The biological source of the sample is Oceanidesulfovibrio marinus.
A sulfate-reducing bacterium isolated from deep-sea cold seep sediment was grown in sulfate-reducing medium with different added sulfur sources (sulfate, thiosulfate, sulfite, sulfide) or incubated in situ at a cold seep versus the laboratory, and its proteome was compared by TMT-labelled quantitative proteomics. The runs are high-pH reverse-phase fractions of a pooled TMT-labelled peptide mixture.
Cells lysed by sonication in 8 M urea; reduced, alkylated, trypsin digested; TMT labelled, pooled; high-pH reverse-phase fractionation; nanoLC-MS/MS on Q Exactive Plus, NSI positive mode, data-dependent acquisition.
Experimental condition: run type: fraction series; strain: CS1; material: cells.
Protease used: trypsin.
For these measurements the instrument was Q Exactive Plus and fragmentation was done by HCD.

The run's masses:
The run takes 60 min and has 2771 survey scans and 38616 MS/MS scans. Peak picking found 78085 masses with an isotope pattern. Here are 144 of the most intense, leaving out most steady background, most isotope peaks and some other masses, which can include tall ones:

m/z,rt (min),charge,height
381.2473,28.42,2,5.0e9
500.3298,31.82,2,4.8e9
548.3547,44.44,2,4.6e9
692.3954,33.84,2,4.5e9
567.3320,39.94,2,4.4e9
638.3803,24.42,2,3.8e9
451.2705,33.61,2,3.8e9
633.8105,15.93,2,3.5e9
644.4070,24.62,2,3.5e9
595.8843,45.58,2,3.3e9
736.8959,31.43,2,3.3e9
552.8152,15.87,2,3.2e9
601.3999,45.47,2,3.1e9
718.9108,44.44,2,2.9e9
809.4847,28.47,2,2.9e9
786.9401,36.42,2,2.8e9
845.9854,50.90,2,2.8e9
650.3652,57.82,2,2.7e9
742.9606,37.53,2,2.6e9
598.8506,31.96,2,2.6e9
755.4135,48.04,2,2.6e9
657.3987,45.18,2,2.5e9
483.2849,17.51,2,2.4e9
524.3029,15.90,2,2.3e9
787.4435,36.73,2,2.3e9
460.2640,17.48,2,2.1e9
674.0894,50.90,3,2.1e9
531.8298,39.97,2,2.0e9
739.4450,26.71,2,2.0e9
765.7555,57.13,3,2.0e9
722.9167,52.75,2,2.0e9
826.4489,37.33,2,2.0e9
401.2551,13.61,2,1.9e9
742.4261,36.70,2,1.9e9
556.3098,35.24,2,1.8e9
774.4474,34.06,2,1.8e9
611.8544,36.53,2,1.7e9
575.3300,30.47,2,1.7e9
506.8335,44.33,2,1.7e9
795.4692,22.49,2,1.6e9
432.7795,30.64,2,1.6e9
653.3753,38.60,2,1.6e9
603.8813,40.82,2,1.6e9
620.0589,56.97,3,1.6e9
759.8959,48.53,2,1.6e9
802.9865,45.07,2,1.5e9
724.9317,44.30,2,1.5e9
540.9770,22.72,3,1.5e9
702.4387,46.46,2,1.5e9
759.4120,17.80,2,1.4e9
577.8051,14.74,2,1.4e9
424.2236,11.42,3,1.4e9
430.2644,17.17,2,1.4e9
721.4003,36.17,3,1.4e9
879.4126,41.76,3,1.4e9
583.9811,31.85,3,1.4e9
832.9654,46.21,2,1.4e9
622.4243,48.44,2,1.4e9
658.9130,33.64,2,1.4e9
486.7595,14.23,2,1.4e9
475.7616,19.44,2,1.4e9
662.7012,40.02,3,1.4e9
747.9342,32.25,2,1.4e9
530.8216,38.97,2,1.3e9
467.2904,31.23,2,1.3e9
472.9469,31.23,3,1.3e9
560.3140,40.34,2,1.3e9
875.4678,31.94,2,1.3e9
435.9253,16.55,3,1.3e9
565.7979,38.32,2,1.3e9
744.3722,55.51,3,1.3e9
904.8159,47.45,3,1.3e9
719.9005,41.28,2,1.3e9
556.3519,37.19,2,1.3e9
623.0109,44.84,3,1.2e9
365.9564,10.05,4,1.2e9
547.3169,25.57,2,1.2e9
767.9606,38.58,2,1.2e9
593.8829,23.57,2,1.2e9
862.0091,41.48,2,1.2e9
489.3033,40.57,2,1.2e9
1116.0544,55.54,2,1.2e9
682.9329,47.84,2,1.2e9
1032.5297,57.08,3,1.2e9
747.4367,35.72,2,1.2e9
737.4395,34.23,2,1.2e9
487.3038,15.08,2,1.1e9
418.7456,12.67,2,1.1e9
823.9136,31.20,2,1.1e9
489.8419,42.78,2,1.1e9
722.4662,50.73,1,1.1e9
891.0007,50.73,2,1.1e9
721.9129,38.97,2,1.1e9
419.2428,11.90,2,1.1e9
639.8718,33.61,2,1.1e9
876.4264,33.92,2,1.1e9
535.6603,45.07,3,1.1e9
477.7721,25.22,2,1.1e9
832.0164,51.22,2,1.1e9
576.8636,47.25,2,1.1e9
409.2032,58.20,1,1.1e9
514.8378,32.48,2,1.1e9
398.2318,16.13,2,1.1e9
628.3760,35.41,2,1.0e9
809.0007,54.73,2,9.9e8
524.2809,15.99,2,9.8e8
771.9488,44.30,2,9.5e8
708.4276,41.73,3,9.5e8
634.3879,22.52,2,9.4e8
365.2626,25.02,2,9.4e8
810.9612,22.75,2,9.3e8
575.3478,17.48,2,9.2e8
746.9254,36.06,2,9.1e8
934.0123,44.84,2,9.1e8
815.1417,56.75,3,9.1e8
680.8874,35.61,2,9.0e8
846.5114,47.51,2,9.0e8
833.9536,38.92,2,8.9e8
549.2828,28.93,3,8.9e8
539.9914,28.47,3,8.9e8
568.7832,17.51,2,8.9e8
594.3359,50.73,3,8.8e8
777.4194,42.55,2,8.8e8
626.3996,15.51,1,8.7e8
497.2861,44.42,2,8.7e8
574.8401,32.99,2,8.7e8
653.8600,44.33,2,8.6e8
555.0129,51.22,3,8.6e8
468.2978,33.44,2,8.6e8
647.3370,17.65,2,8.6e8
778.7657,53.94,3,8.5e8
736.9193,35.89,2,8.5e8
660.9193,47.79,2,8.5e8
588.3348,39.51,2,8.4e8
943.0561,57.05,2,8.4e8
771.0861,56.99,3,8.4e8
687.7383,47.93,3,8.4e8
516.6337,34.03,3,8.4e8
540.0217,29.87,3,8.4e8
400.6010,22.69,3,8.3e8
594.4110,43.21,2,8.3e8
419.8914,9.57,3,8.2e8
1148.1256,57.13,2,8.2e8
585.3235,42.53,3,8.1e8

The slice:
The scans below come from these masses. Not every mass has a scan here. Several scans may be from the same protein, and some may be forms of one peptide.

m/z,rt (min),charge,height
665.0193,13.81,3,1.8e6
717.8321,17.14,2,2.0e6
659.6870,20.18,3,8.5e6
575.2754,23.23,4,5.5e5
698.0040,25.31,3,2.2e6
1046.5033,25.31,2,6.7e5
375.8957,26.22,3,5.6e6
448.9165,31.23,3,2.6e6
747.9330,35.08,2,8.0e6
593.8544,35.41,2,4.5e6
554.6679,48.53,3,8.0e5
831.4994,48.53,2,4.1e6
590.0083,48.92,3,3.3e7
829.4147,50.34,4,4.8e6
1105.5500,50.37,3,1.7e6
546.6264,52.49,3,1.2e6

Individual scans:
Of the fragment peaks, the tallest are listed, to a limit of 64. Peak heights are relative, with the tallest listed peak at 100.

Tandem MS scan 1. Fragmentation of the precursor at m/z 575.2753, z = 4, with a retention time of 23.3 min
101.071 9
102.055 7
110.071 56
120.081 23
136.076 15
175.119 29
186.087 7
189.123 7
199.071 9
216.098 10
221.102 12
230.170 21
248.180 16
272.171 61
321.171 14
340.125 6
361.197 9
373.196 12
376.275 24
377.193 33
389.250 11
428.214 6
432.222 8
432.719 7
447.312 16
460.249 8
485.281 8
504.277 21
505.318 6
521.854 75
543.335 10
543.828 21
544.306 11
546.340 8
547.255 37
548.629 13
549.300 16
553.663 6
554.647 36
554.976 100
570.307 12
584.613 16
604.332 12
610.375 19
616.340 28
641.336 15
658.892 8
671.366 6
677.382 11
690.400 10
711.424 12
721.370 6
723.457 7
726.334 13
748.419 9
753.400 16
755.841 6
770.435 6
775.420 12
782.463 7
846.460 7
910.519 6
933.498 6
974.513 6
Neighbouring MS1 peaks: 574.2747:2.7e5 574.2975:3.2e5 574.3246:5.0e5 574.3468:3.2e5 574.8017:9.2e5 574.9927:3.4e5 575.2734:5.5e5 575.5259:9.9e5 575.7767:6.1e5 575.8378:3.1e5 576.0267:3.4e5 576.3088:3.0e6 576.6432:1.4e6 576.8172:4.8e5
Possible peptides:
1. (tmt)-SDDFRPSNC(cam)TTFHDITR | fairly high
Protein: Phosphoenolpyruvate synthase (E8L03_12545, A0ABX6NI22)
Assignments: H immonium = 110.071 | F immonium = 120.081 | y1 = 175.119 | whole tag = 230.170 | y5^2 = 321.171 | y3 = 389.250 | y4 = 504.277 | b3 = 547.255 | y14^3 = 584.613 | y5 = 641.336 | b11^2 = 755.841

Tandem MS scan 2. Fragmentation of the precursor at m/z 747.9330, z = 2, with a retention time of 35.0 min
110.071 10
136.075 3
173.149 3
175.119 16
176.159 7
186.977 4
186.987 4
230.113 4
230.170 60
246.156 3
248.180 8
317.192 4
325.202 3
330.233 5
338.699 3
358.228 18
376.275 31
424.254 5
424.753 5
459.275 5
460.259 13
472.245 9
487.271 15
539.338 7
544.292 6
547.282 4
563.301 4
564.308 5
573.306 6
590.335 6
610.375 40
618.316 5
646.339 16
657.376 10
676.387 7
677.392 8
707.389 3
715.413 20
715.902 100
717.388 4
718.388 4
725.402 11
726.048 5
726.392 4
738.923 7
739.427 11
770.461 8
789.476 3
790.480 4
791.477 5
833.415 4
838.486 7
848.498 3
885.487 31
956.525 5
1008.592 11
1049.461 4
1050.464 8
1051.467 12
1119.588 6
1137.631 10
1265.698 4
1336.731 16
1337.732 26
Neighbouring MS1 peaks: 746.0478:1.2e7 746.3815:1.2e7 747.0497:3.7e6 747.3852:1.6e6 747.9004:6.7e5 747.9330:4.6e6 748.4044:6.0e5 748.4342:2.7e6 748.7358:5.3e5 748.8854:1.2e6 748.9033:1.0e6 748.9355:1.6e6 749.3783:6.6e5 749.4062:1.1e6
Possible peptides:
1. (tmt)-QEGLLDAYK(tmt) | high
Protein: Phosphoenolpyruvate synthase (E8L03_12545, A0ABX6NI22)
Assignments: Y immonium = 136.075 | whole tag = 230.170 | a1 = 330.233 | b1 = 358.228 | y1 = 376.275 | a2 = 459.275 | b2 = 487.271 | y2 = 539.338 | b3 = 544.292 | y3 = 610.375 | b4 = 657.376 | y4-H2O = 707.389 | y4 = 725.402 | parent-H2O^2 = 738.923 | parent-H2O^2 iso1 = 739.427 | b5 = 770.461 | y5 = 838.486 | b6 = 885.487 | b7 = 956.525 | y7 = 1008.592 | b8 = 1119.588 | y8 = 1137.631

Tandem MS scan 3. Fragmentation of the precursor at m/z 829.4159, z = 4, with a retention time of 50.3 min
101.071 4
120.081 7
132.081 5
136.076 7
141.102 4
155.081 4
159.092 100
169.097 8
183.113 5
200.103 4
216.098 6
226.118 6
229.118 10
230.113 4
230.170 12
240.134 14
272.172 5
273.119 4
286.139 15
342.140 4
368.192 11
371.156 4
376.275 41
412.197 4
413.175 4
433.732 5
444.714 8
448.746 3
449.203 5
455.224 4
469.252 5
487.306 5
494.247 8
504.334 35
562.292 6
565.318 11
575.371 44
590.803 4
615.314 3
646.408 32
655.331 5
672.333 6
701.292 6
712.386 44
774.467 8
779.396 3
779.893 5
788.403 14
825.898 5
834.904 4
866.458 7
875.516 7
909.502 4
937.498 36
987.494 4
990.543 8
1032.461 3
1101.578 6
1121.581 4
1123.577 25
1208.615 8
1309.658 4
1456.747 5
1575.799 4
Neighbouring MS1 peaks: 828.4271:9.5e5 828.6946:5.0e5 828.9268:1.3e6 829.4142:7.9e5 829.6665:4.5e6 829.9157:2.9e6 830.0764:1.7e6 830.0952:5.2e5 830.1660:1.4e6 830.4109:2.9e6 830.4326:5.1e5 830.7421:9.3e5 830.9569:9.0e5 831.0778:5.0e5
Possible peptides:
1. (tmt)-YTAFPGAWWSGNTAPAAQSMDTQAAQK(tmt) | high
Protein: Leucine-binding protein domain-containing protein (DQK91_20595, A0A6P1ZBK3)
Assignments: Q immonium = 101.071 | F immonium = 120.081 | Y immonium = 136.076 | int(AP-CO) = 141.102 | int(PG) = 155.081 | W immonium = 159.092 | int(AP) = 169.097 | int(AQ) = 200.103 | int(NT) = 216.098 | int(PGA) = 226.118 | int(TQ) = 230.113 | whole tag = 230.170 | int(APA) = 240.134 | int(GNT) = 273.119 | int(PAAQ) = 368.192 | y1 = 376.275 | int(PGAW) = 412.197 | int(PAAQS) = 455.224 | y2-NH3 = 487.306 | y2 = 504.334 | b3 = 565.318 | y3 = 575.371 | y4 = 646.408 | b4 = 712.386 | y5 = 774.467 | y13-H2O^2 = 779.396 | y13-NH3^2 = 779.893 | y13^2 = 788.403 | b6 = 866.458 | y6 = 875.516 | a7 = 909.502 | b7 = 937.498 | y7 = 990.543 | y8 = 1121.581 | b8 = 1123.577 | y9 = 1208.615 | b9 = 1309.658 | y13 = 1575.799

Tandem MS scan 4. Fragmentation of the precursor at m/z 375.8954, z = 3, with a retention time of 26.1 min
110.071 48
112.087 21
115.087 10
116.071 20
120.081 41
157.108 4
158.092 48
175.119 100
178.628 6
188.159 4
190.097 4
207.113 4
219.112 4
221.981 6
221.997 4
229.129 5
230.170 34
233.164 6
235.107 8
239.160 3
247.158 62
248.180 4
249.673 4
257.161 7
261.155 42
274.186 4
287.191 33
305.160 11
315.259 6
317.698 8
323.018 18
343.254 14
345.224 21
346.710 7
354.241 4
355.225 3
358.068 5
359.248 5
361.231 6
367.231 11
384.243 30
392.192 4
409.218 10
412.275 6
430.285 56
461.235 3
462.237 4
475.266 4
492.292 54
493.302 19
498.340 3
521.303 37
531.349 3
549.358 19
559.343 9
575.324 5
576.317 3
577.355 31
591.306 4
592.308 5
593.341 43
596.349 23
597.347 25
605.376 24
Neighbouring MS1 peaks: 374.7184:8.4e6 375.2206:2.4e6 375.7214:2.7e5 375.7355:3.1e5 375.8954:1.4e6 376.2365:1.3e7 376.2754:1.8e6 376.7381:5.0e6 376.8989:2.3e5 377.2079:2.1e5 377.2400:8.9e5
Possible peptides:
1. (tmt)-GPHLFAVR | high
Protein: Phosphoenolpyruvate synthase (E8L03_12545, A0ABX6NI22)
Assignments: H immonium = 110.071 | R-NH3 immonium = 112.087 | F immonium = 120.081 | y1-H2O = 157.108 | y1-NH3 = 158.092 | y1 = 175.119 | int(FA) = 219.112 | whole tag = 230.170 | y2-NH3 = 257.161 | b3^2 = 261.155 | y2 = 274.186 | b1 = 287.191 | b4^2 = 317.698 | y3 = 345.224 | b2 = 384.243 | y4-NH3 = 475.266 | y4 = 492.292 | b3 = 521.303 | y5 = 605.376

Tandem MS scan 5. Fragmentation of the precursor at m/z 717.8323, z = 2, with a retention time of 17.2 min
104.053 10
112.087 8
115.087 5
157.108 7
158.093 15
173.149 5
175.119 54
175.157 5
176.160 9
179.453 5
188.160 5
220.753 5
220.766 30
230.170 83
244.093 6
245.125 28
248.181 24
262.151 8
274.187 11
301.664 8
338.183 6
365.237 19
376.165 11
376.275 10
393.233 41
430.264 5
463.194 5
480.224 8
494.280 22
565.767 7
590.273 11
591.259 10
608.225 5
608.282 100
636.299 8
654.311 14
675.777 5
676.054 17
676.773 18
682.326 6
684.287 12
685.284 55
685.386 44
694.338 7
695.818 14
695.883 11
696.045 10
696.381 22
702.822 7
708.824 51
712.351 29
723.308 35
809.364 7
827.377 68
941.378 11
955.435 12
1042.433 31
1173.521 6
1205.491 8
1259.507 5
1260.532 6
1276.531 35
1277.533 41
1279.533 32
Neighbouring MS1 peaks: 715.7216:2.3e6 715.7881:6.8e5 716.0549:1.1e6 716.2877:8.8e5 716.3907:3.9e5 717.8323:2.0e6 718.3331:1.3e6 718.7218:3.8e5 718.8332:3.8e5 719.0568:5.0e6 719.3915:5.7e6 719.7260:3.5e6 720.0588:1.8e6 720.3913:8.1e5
Possible peptides: unassigned

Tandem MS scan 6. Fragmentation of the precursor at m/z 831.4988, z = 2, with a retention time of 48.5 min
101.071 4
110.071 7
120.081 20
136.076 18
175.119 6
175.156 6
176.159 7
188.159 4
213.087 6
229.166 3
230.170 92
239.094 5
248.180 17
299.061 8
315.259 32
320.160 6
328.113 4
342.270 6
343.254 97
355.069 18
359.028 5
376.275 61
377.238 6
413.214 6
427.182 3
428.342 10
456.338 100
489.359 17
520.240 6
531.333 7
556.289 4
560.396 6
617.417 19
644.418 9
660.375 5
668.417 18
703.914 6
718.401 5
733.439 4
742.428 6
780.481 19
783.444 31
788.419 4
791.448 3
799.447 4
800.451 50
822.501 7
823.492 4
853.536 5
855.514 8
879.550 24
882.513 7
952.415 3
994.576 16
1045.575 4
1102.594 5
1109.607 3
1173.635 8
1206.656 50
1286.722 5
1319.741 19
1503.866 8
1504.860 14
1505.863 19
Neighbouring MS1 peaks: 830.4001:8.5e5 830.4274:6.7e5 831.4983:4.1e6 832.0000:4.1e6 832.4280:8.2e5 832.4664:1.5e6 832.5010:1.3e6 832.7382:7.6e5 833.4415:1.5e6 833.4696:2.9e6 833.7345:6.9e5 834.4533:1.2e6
Possible peptides:
1. (tmt)-ILPDDVYGAIK(tmt) | high
Protein: Fumarate hydratase (DQK91_21630, A0A6M4X9S3)
Assignments: Y immonium = 136.076 | int(PD) = 213.087 | whole tag = 230.170 | a1 = 315.259 | int(VYG) = 320.160 | int(PDD) = 328.113 | b1 = 343.254 | y1 = 376.275 | int(PDDV) = 427.182 | a2 = 428.342 | b2 = 456.338 | y2 = 489.359 | y3 = 560.396 | y4 = 617.417 | y10^2 = 660.375 | b4 = 668.417 | y5 = 780.481 | b5 = 783.444 | y6 = 879.550 | b6 = 882.513 | y7 = 994.576 | b7 = 1045.575 | b8 = 1102.594 | y8 = 1109.607 | b9 = 1173.635 | y9 = 1206.656 | b10 = 1286.722 | y10 = 1319.741

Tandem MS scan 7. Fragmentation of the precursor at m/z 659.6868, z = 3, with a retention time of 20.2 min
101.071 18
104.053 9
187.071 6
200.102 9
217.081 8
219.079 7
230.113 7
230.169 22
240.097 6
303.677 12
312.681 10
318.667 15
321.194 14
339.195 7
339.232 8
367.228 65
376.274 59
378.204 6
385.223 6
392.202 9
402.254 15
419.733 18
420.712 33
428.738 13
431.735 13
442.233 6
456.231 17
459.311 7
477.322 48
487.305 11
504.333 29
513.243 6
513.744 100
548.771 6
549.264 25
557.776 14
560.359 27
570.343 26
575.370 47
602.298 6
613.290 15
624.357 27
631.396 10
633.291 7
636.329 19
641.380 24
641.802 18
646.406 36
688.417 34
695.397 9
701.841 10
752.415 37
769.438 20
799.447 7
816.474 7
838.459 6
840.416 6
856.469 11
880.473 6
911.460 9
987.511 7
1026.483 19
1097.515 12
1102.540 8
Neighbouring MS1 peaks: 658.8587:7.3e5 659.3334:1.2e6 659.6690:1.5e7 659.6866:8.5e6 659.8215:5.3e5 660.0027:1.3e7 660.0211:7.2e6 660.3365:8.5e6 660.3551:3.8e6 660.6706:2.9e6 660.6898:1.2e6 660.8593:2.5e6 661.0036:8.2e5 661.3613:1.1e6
Compared with scan 3, the neutral mass is about 1337.60 Da lighter. The peaks in common include that scan's y1, y2, y3 and y4.
Possible peptides:
1. (tmt)-TAPAAQSMDTQAAQK(tmt) | high
Protein: Leucine-binding protein domain-containing protein (DQK91_20595, A0A6P1ZBK3)
Assignments: Q immonium = 101.071 | M immonium = 104.053 | whole tag = 230.169 | y1 = 376.274 | b2 = 402.254 | y2-NH3 = 487.305 | y2 = 504.333 | b4 = 570.343 | y3 = 575.370 | b5 = 641.380 | y4 = 646.406 | b6-NH3 = 752.415 | b6 = 769.438 | b7-H2O = 838.459 | b7 = 856.469 | b8 = 987.511 | b9 = 1102.540

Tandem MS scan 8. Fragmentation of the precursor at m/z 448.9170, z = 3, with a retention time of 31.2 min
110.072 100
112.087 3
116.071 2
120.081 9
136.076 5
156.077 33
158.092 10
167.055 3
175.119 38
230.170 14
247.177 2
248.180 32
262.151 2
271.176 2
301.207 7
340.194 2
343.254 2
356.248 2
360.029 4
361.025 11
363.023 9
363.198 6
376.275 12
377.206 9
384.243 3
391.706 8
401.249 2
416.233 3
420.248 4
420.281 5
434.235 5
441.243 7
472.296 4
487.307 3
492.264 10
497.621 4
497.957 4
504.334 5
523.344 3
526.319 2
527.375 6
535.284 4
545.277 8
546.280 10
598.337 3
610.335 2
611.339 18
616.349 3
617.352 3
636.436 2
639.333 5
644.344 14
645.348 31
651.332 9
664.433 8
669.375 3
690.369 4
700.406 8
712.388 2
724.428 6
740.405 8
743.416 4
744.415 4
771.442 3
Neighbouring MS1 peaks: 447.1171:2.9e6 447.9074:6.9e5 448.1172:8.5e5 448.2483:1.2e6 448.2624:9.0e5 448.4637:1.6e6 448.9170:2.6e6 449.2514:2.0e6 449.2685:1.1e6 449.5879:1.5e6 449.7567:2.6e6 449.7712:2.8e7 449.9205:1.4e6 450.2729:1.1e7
Possible peptides: none found

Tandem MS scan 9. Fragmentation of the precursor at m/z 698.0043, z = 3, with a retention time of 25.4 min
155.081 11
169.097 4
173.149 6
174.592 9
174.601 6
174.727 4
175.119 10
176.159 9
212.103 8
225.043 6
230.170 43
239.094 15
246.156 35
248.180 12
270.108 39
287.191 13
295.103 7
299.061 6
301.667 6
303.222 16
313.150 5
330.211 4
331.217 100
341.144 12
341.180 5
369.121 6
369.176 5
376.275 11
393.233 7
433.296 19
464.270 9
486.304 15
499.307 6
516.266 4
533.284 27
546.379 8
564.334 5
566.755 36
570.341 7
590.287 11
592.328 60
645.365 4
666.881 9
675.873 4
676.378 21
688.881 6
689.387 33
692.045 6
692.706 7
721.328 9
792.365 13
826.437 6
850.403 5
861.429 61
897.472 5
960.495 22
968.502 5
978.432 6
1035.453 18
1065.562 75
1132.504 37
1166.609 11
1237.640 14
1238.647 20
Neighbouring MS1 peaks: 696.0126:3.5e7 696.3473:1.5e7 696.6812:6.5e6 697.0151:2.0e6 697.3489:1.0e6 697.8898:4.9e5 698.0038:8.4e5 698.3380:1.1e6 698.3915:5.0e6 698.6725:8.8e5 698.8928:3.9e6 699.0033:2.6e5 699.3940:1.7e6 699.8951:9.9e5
Possible peptides:
1. (tmt)-YAQPGDVPGGEAMTQDAR | high
Protein: dITP/XTP pyrophosphatase (DQK91_03315, A0A6P1ZMX4)
Assignments: y1 = 175.119 | int(PGG) = 212.103 | whole tag = 230.170 | y2 = 246.156 | int(PGD) = 270.108 | int(PGGE) = 341.144 | int(PGDV) = 369.176 | b1 = 393.233 | b2 = 464.270 | a3 = 564.334 | y11^2 = 566.755 | y5 = 590.287 | b3 = 592.328 | b4 = 689.387 | y6 = 721.328 | y7 = 792.365 | b6 = 861.429 | b7 = 960.495 | y9 = 978.432 | y10 = 1035.453 | y11 = 1132.504

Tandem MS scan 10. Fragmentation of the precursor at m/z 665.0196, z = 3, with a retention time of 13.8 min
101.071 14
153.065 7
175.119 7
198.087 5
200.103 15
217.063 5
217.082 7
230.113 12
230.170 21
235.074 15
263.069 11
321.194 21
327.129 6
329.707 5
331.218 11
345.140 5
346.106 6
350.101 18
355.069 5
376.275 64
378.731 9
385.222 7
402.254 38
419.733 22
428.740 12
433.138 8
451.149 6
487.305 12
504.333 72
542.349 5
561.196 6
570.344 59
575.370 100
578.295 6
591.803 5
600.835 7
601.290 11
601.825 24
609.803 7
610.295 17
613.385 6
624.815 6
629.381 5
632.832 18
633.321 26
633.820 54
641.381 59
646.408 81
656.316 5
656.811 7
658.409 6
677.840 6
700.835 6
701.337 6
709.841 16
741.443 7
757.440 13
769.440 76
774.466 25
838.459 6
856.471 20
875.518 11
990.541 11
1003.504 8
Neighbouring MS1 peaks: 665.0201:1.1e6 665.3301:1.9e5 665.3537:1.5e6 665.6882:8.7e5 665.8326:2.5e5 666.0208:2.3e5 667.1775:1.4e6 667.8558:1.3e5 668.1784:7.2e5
Against scan 7, this peptide measures about 16.00 Da heavier. Recurring here: that scan's b4, b5, b6, b7, y1, y2, y3 and y4. Shifted by that mass: scan 7's b8 to 1003.504.
Possible peptides:
1. (tmt)-TAPAAQSM(ox)DTQAAQK(tmt) | high
Protein: Leucine-binding protein domain-containing protein (DQK91_20595, A0A6P1ZBK3)
Assignments: Q immonium = 101.071 | int(AQ) = 200.103 | int(SM(ox)-H2O) = 217.063 | int(DT) = 217.082 | int(TQ) = 230.113 | whole tag = 230.170 | int(SM(ox)) = 235.074 | int(M(ox)D) = 263.069 | int(DTQ-H2O) = 327.129 | b1 = 331.218 | int(DTQ) = 345.140 | int(SM(ox)D) = 350.101 | y1 = 376.275 | b2 = 402.254 | int(SM(ox)DT) = 451.149 | y2-NH3 = 487.305 | y2 = 504.333 | a4 = 542.349 | b4 = 570.344 | y3 = 575.370 | a5 = 613.385 | y4-NH3 = 629.381 | b5 = 641.381 | y4 = 646.408 | a6 = 741.443 | y5-NH3 = 757.440 | b6 = 769.440 | y5 = 774.466 | b7-H2O = 838.459 | b7 = 856.471 | y6 = 875.518 | y7 = 990.541 | b8 = 1003.504

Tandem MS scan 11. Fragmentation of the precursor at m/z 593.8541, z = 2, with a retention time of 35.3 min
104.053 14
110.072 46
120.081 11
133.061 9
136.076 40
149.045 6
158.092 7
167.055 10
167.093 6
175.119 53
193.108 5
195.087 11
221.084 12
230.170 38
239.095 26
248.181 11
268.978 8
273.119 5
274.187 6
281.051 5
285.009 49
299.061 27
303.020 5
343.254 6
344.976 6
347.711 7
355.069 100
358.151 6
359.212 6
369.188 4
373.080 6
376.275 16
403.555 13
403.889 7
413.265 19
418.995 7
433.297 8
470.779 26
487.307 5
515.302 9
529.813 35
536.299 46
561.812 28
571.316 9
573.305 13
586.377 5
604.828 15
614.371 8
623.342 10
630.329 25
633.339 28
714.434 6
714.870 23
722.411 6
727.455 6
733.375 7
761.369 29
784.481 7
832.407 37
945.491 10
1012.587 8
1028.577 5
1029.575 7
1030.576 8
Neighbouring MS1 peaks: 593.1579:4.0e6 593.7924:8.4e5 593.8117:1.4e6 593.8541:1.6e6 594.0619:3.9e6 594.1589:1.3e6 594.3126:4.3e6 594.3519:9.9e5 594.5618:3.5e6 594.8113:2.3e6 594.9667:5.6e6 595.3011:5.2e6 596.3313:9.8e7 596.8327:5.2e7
Possible peptides:
1. (tmt)-GVEVLGLDR | medium
Protein: dITP/XTP pyrophosphatase (DQK91_03315, A0A6P1ZMX4), if the peptide is right
Assignments: y1-NH3 = 158.092 | y1 = 175.119 | whole tag = 230.170 | y2-NH3 = 273.119 | a3 = 487.307 | b3 = 515.302 | a4 = 586.377 | b4 = 614.371 | b5 = 727.455 | b6 = 784.481 | b8 = 1012.587

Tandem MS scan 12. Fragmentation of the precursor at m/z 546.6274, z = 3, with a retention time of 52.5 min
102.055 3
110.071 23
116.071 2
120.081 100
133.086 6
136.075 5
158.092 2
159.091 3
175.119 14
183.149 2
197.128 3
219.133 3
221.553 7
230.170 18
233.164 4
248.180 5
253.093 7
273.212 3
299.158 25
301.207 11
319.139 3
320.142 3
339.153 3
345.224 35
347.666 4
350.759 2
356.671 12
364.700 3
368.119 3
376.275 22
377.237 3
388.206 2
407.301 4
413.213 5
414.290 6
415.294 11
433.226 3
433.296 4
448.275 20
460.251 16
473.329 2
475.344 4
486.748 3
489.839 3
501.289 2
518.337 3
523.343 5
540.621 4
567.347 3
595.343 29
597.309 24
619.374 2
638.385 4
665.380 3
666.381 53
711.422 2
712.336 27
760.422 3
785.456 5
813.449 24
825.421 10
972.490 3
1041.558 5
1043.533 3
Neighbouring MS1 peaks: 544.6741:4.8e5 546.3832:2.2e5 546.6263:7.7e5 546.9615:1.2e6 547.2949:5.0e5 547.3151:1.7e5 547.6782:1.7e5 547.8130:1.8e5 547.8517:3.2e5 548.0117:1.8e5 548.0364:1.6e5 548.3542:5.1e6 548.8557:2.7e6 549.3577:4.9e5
Possible peptides:
1. (tmt)-AFFAFLDHN(deam)GLR | high
Protein: Phosphoenolpyruvate synthase (E8L03_12545, A0ABX6NI22)
Assignments: H immonium = 110.071 | F immonium = 120.081 | y1-NH3 = 158.092 | y1 = 175.119 | whole tag = 230.170 | int(DH) = 253.093 | a1 = 273.212 | y5^2 = 299.158 | b1 = 301.207 | y3 = 345.224 | y6-H2O^2 = 347.666 | y6^2 = 356.671 | int(DHN(deam)) = 368.119 | y7^2 = 413.213 | b2 = 448.275 | y4 = 460.251 | y8^2 = 486.748 | parent-H2O^3 = 540.621 | a3 = 567.347 | b3 = 595.343 | y5 = 597.309 | a4 = 638.385 | b4 = 666.381 | y6 = 712.336 | a5 = 785.456 | b5 = 813.449 | y7 = 825.421 | y8 = 972.490 | b7 = 1041.558 | y9 = 1043.533

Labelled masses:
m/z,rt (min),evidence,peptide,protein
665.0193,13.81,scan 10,(tmt)-TAPAAQSM(ox)DTQAAQK(tmt),Leucine-binding protein domain-containing protein (A0A6P1ZBK3)
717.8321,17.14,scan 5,unknown,-
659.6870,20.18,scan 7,(tmt)-TAPAAQSMDTQAAQK(tmt),Leucine-binding protein domain-containing protein (A0A6P1ZBK3)
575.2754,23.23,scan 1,(tmt)-SDDFRPSNC(cam)TTFHDITR,Phosphoenolpyruvate synthase (A0ABX6NI22)
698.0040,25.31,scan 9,(tmt)-YAQPGDVPGGEAMTQDAR,dITP/XTP pyrophosphatase (A0A6P1ZMX4)
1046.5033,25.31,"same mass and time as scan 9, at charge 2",(tmt)-YAQPGDVPGGEAMTQDAR,dITP/XTP pyrophosphatase (A0A6P1ZMX4)
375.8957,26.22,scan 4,(tmt)-GPHLFAVR,Phosphoenolpyruvate synthase (A0ABX6NI22)
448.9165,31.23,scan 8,unknown,-
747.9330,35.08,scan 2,(tmt)-QEGLLDAYK(tmt),Phosphoenolpyruvate synthase (A0ABX6NI22)
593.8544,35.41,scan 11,(tmt)-GVEVLGLDR (uncertain),"dITP/XTP pyrophosphatase (A0A6P1ZMX4), if the peptide is right"
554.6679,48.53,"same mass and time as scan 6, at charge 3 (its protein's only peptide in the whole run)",(tmt)-ILPDDVYGAIK(tmt),Fumarate hydratase (A0A6M4X9S3) (rests on one peptide)
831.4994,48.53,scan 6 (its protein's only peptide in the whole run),(tmt)-ILPDDVYGAIK(tmt),Fumarate hydratase (A0A6M4X9S3) (rests on one peptide)
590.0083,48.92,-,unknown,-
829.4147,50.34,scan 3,(tmt)-YTAFPGAWWSGNTAPAAQSMDTQAAQK(tmt),Leucine-binding protein domain-containing protein (A0A6P1ZBK3)
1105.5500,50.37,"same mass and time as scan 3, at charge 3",(tmt)-YTAFPGAWWSGNTAPAAQSMDTQAAQK(tmt),Leucine-binding protein domain-containing protein (A0A6P1ZBK3)
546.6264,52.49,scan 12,(tmt)-AFFAFLDHN(deam)GLR,Phosphoenolpyruvate synthase (A0ABX6NI22)

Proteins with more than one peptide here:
- Scans 1, 2, 4 and 12: 4 peptides of Phosphoenolpyruvate synthase (E8L03_12545, A0ABX6NI22). These scans cover residues 158-169, 229-236, 260-268 and 602-618 of its 868 residues.
- Scans 3, 7 and 10: 2 peptides of Leucine-binding protein domain-containing protein (DQK91_20595, A0A6P1ZBK3). These scans cover residues 520-546 of its 650 residues.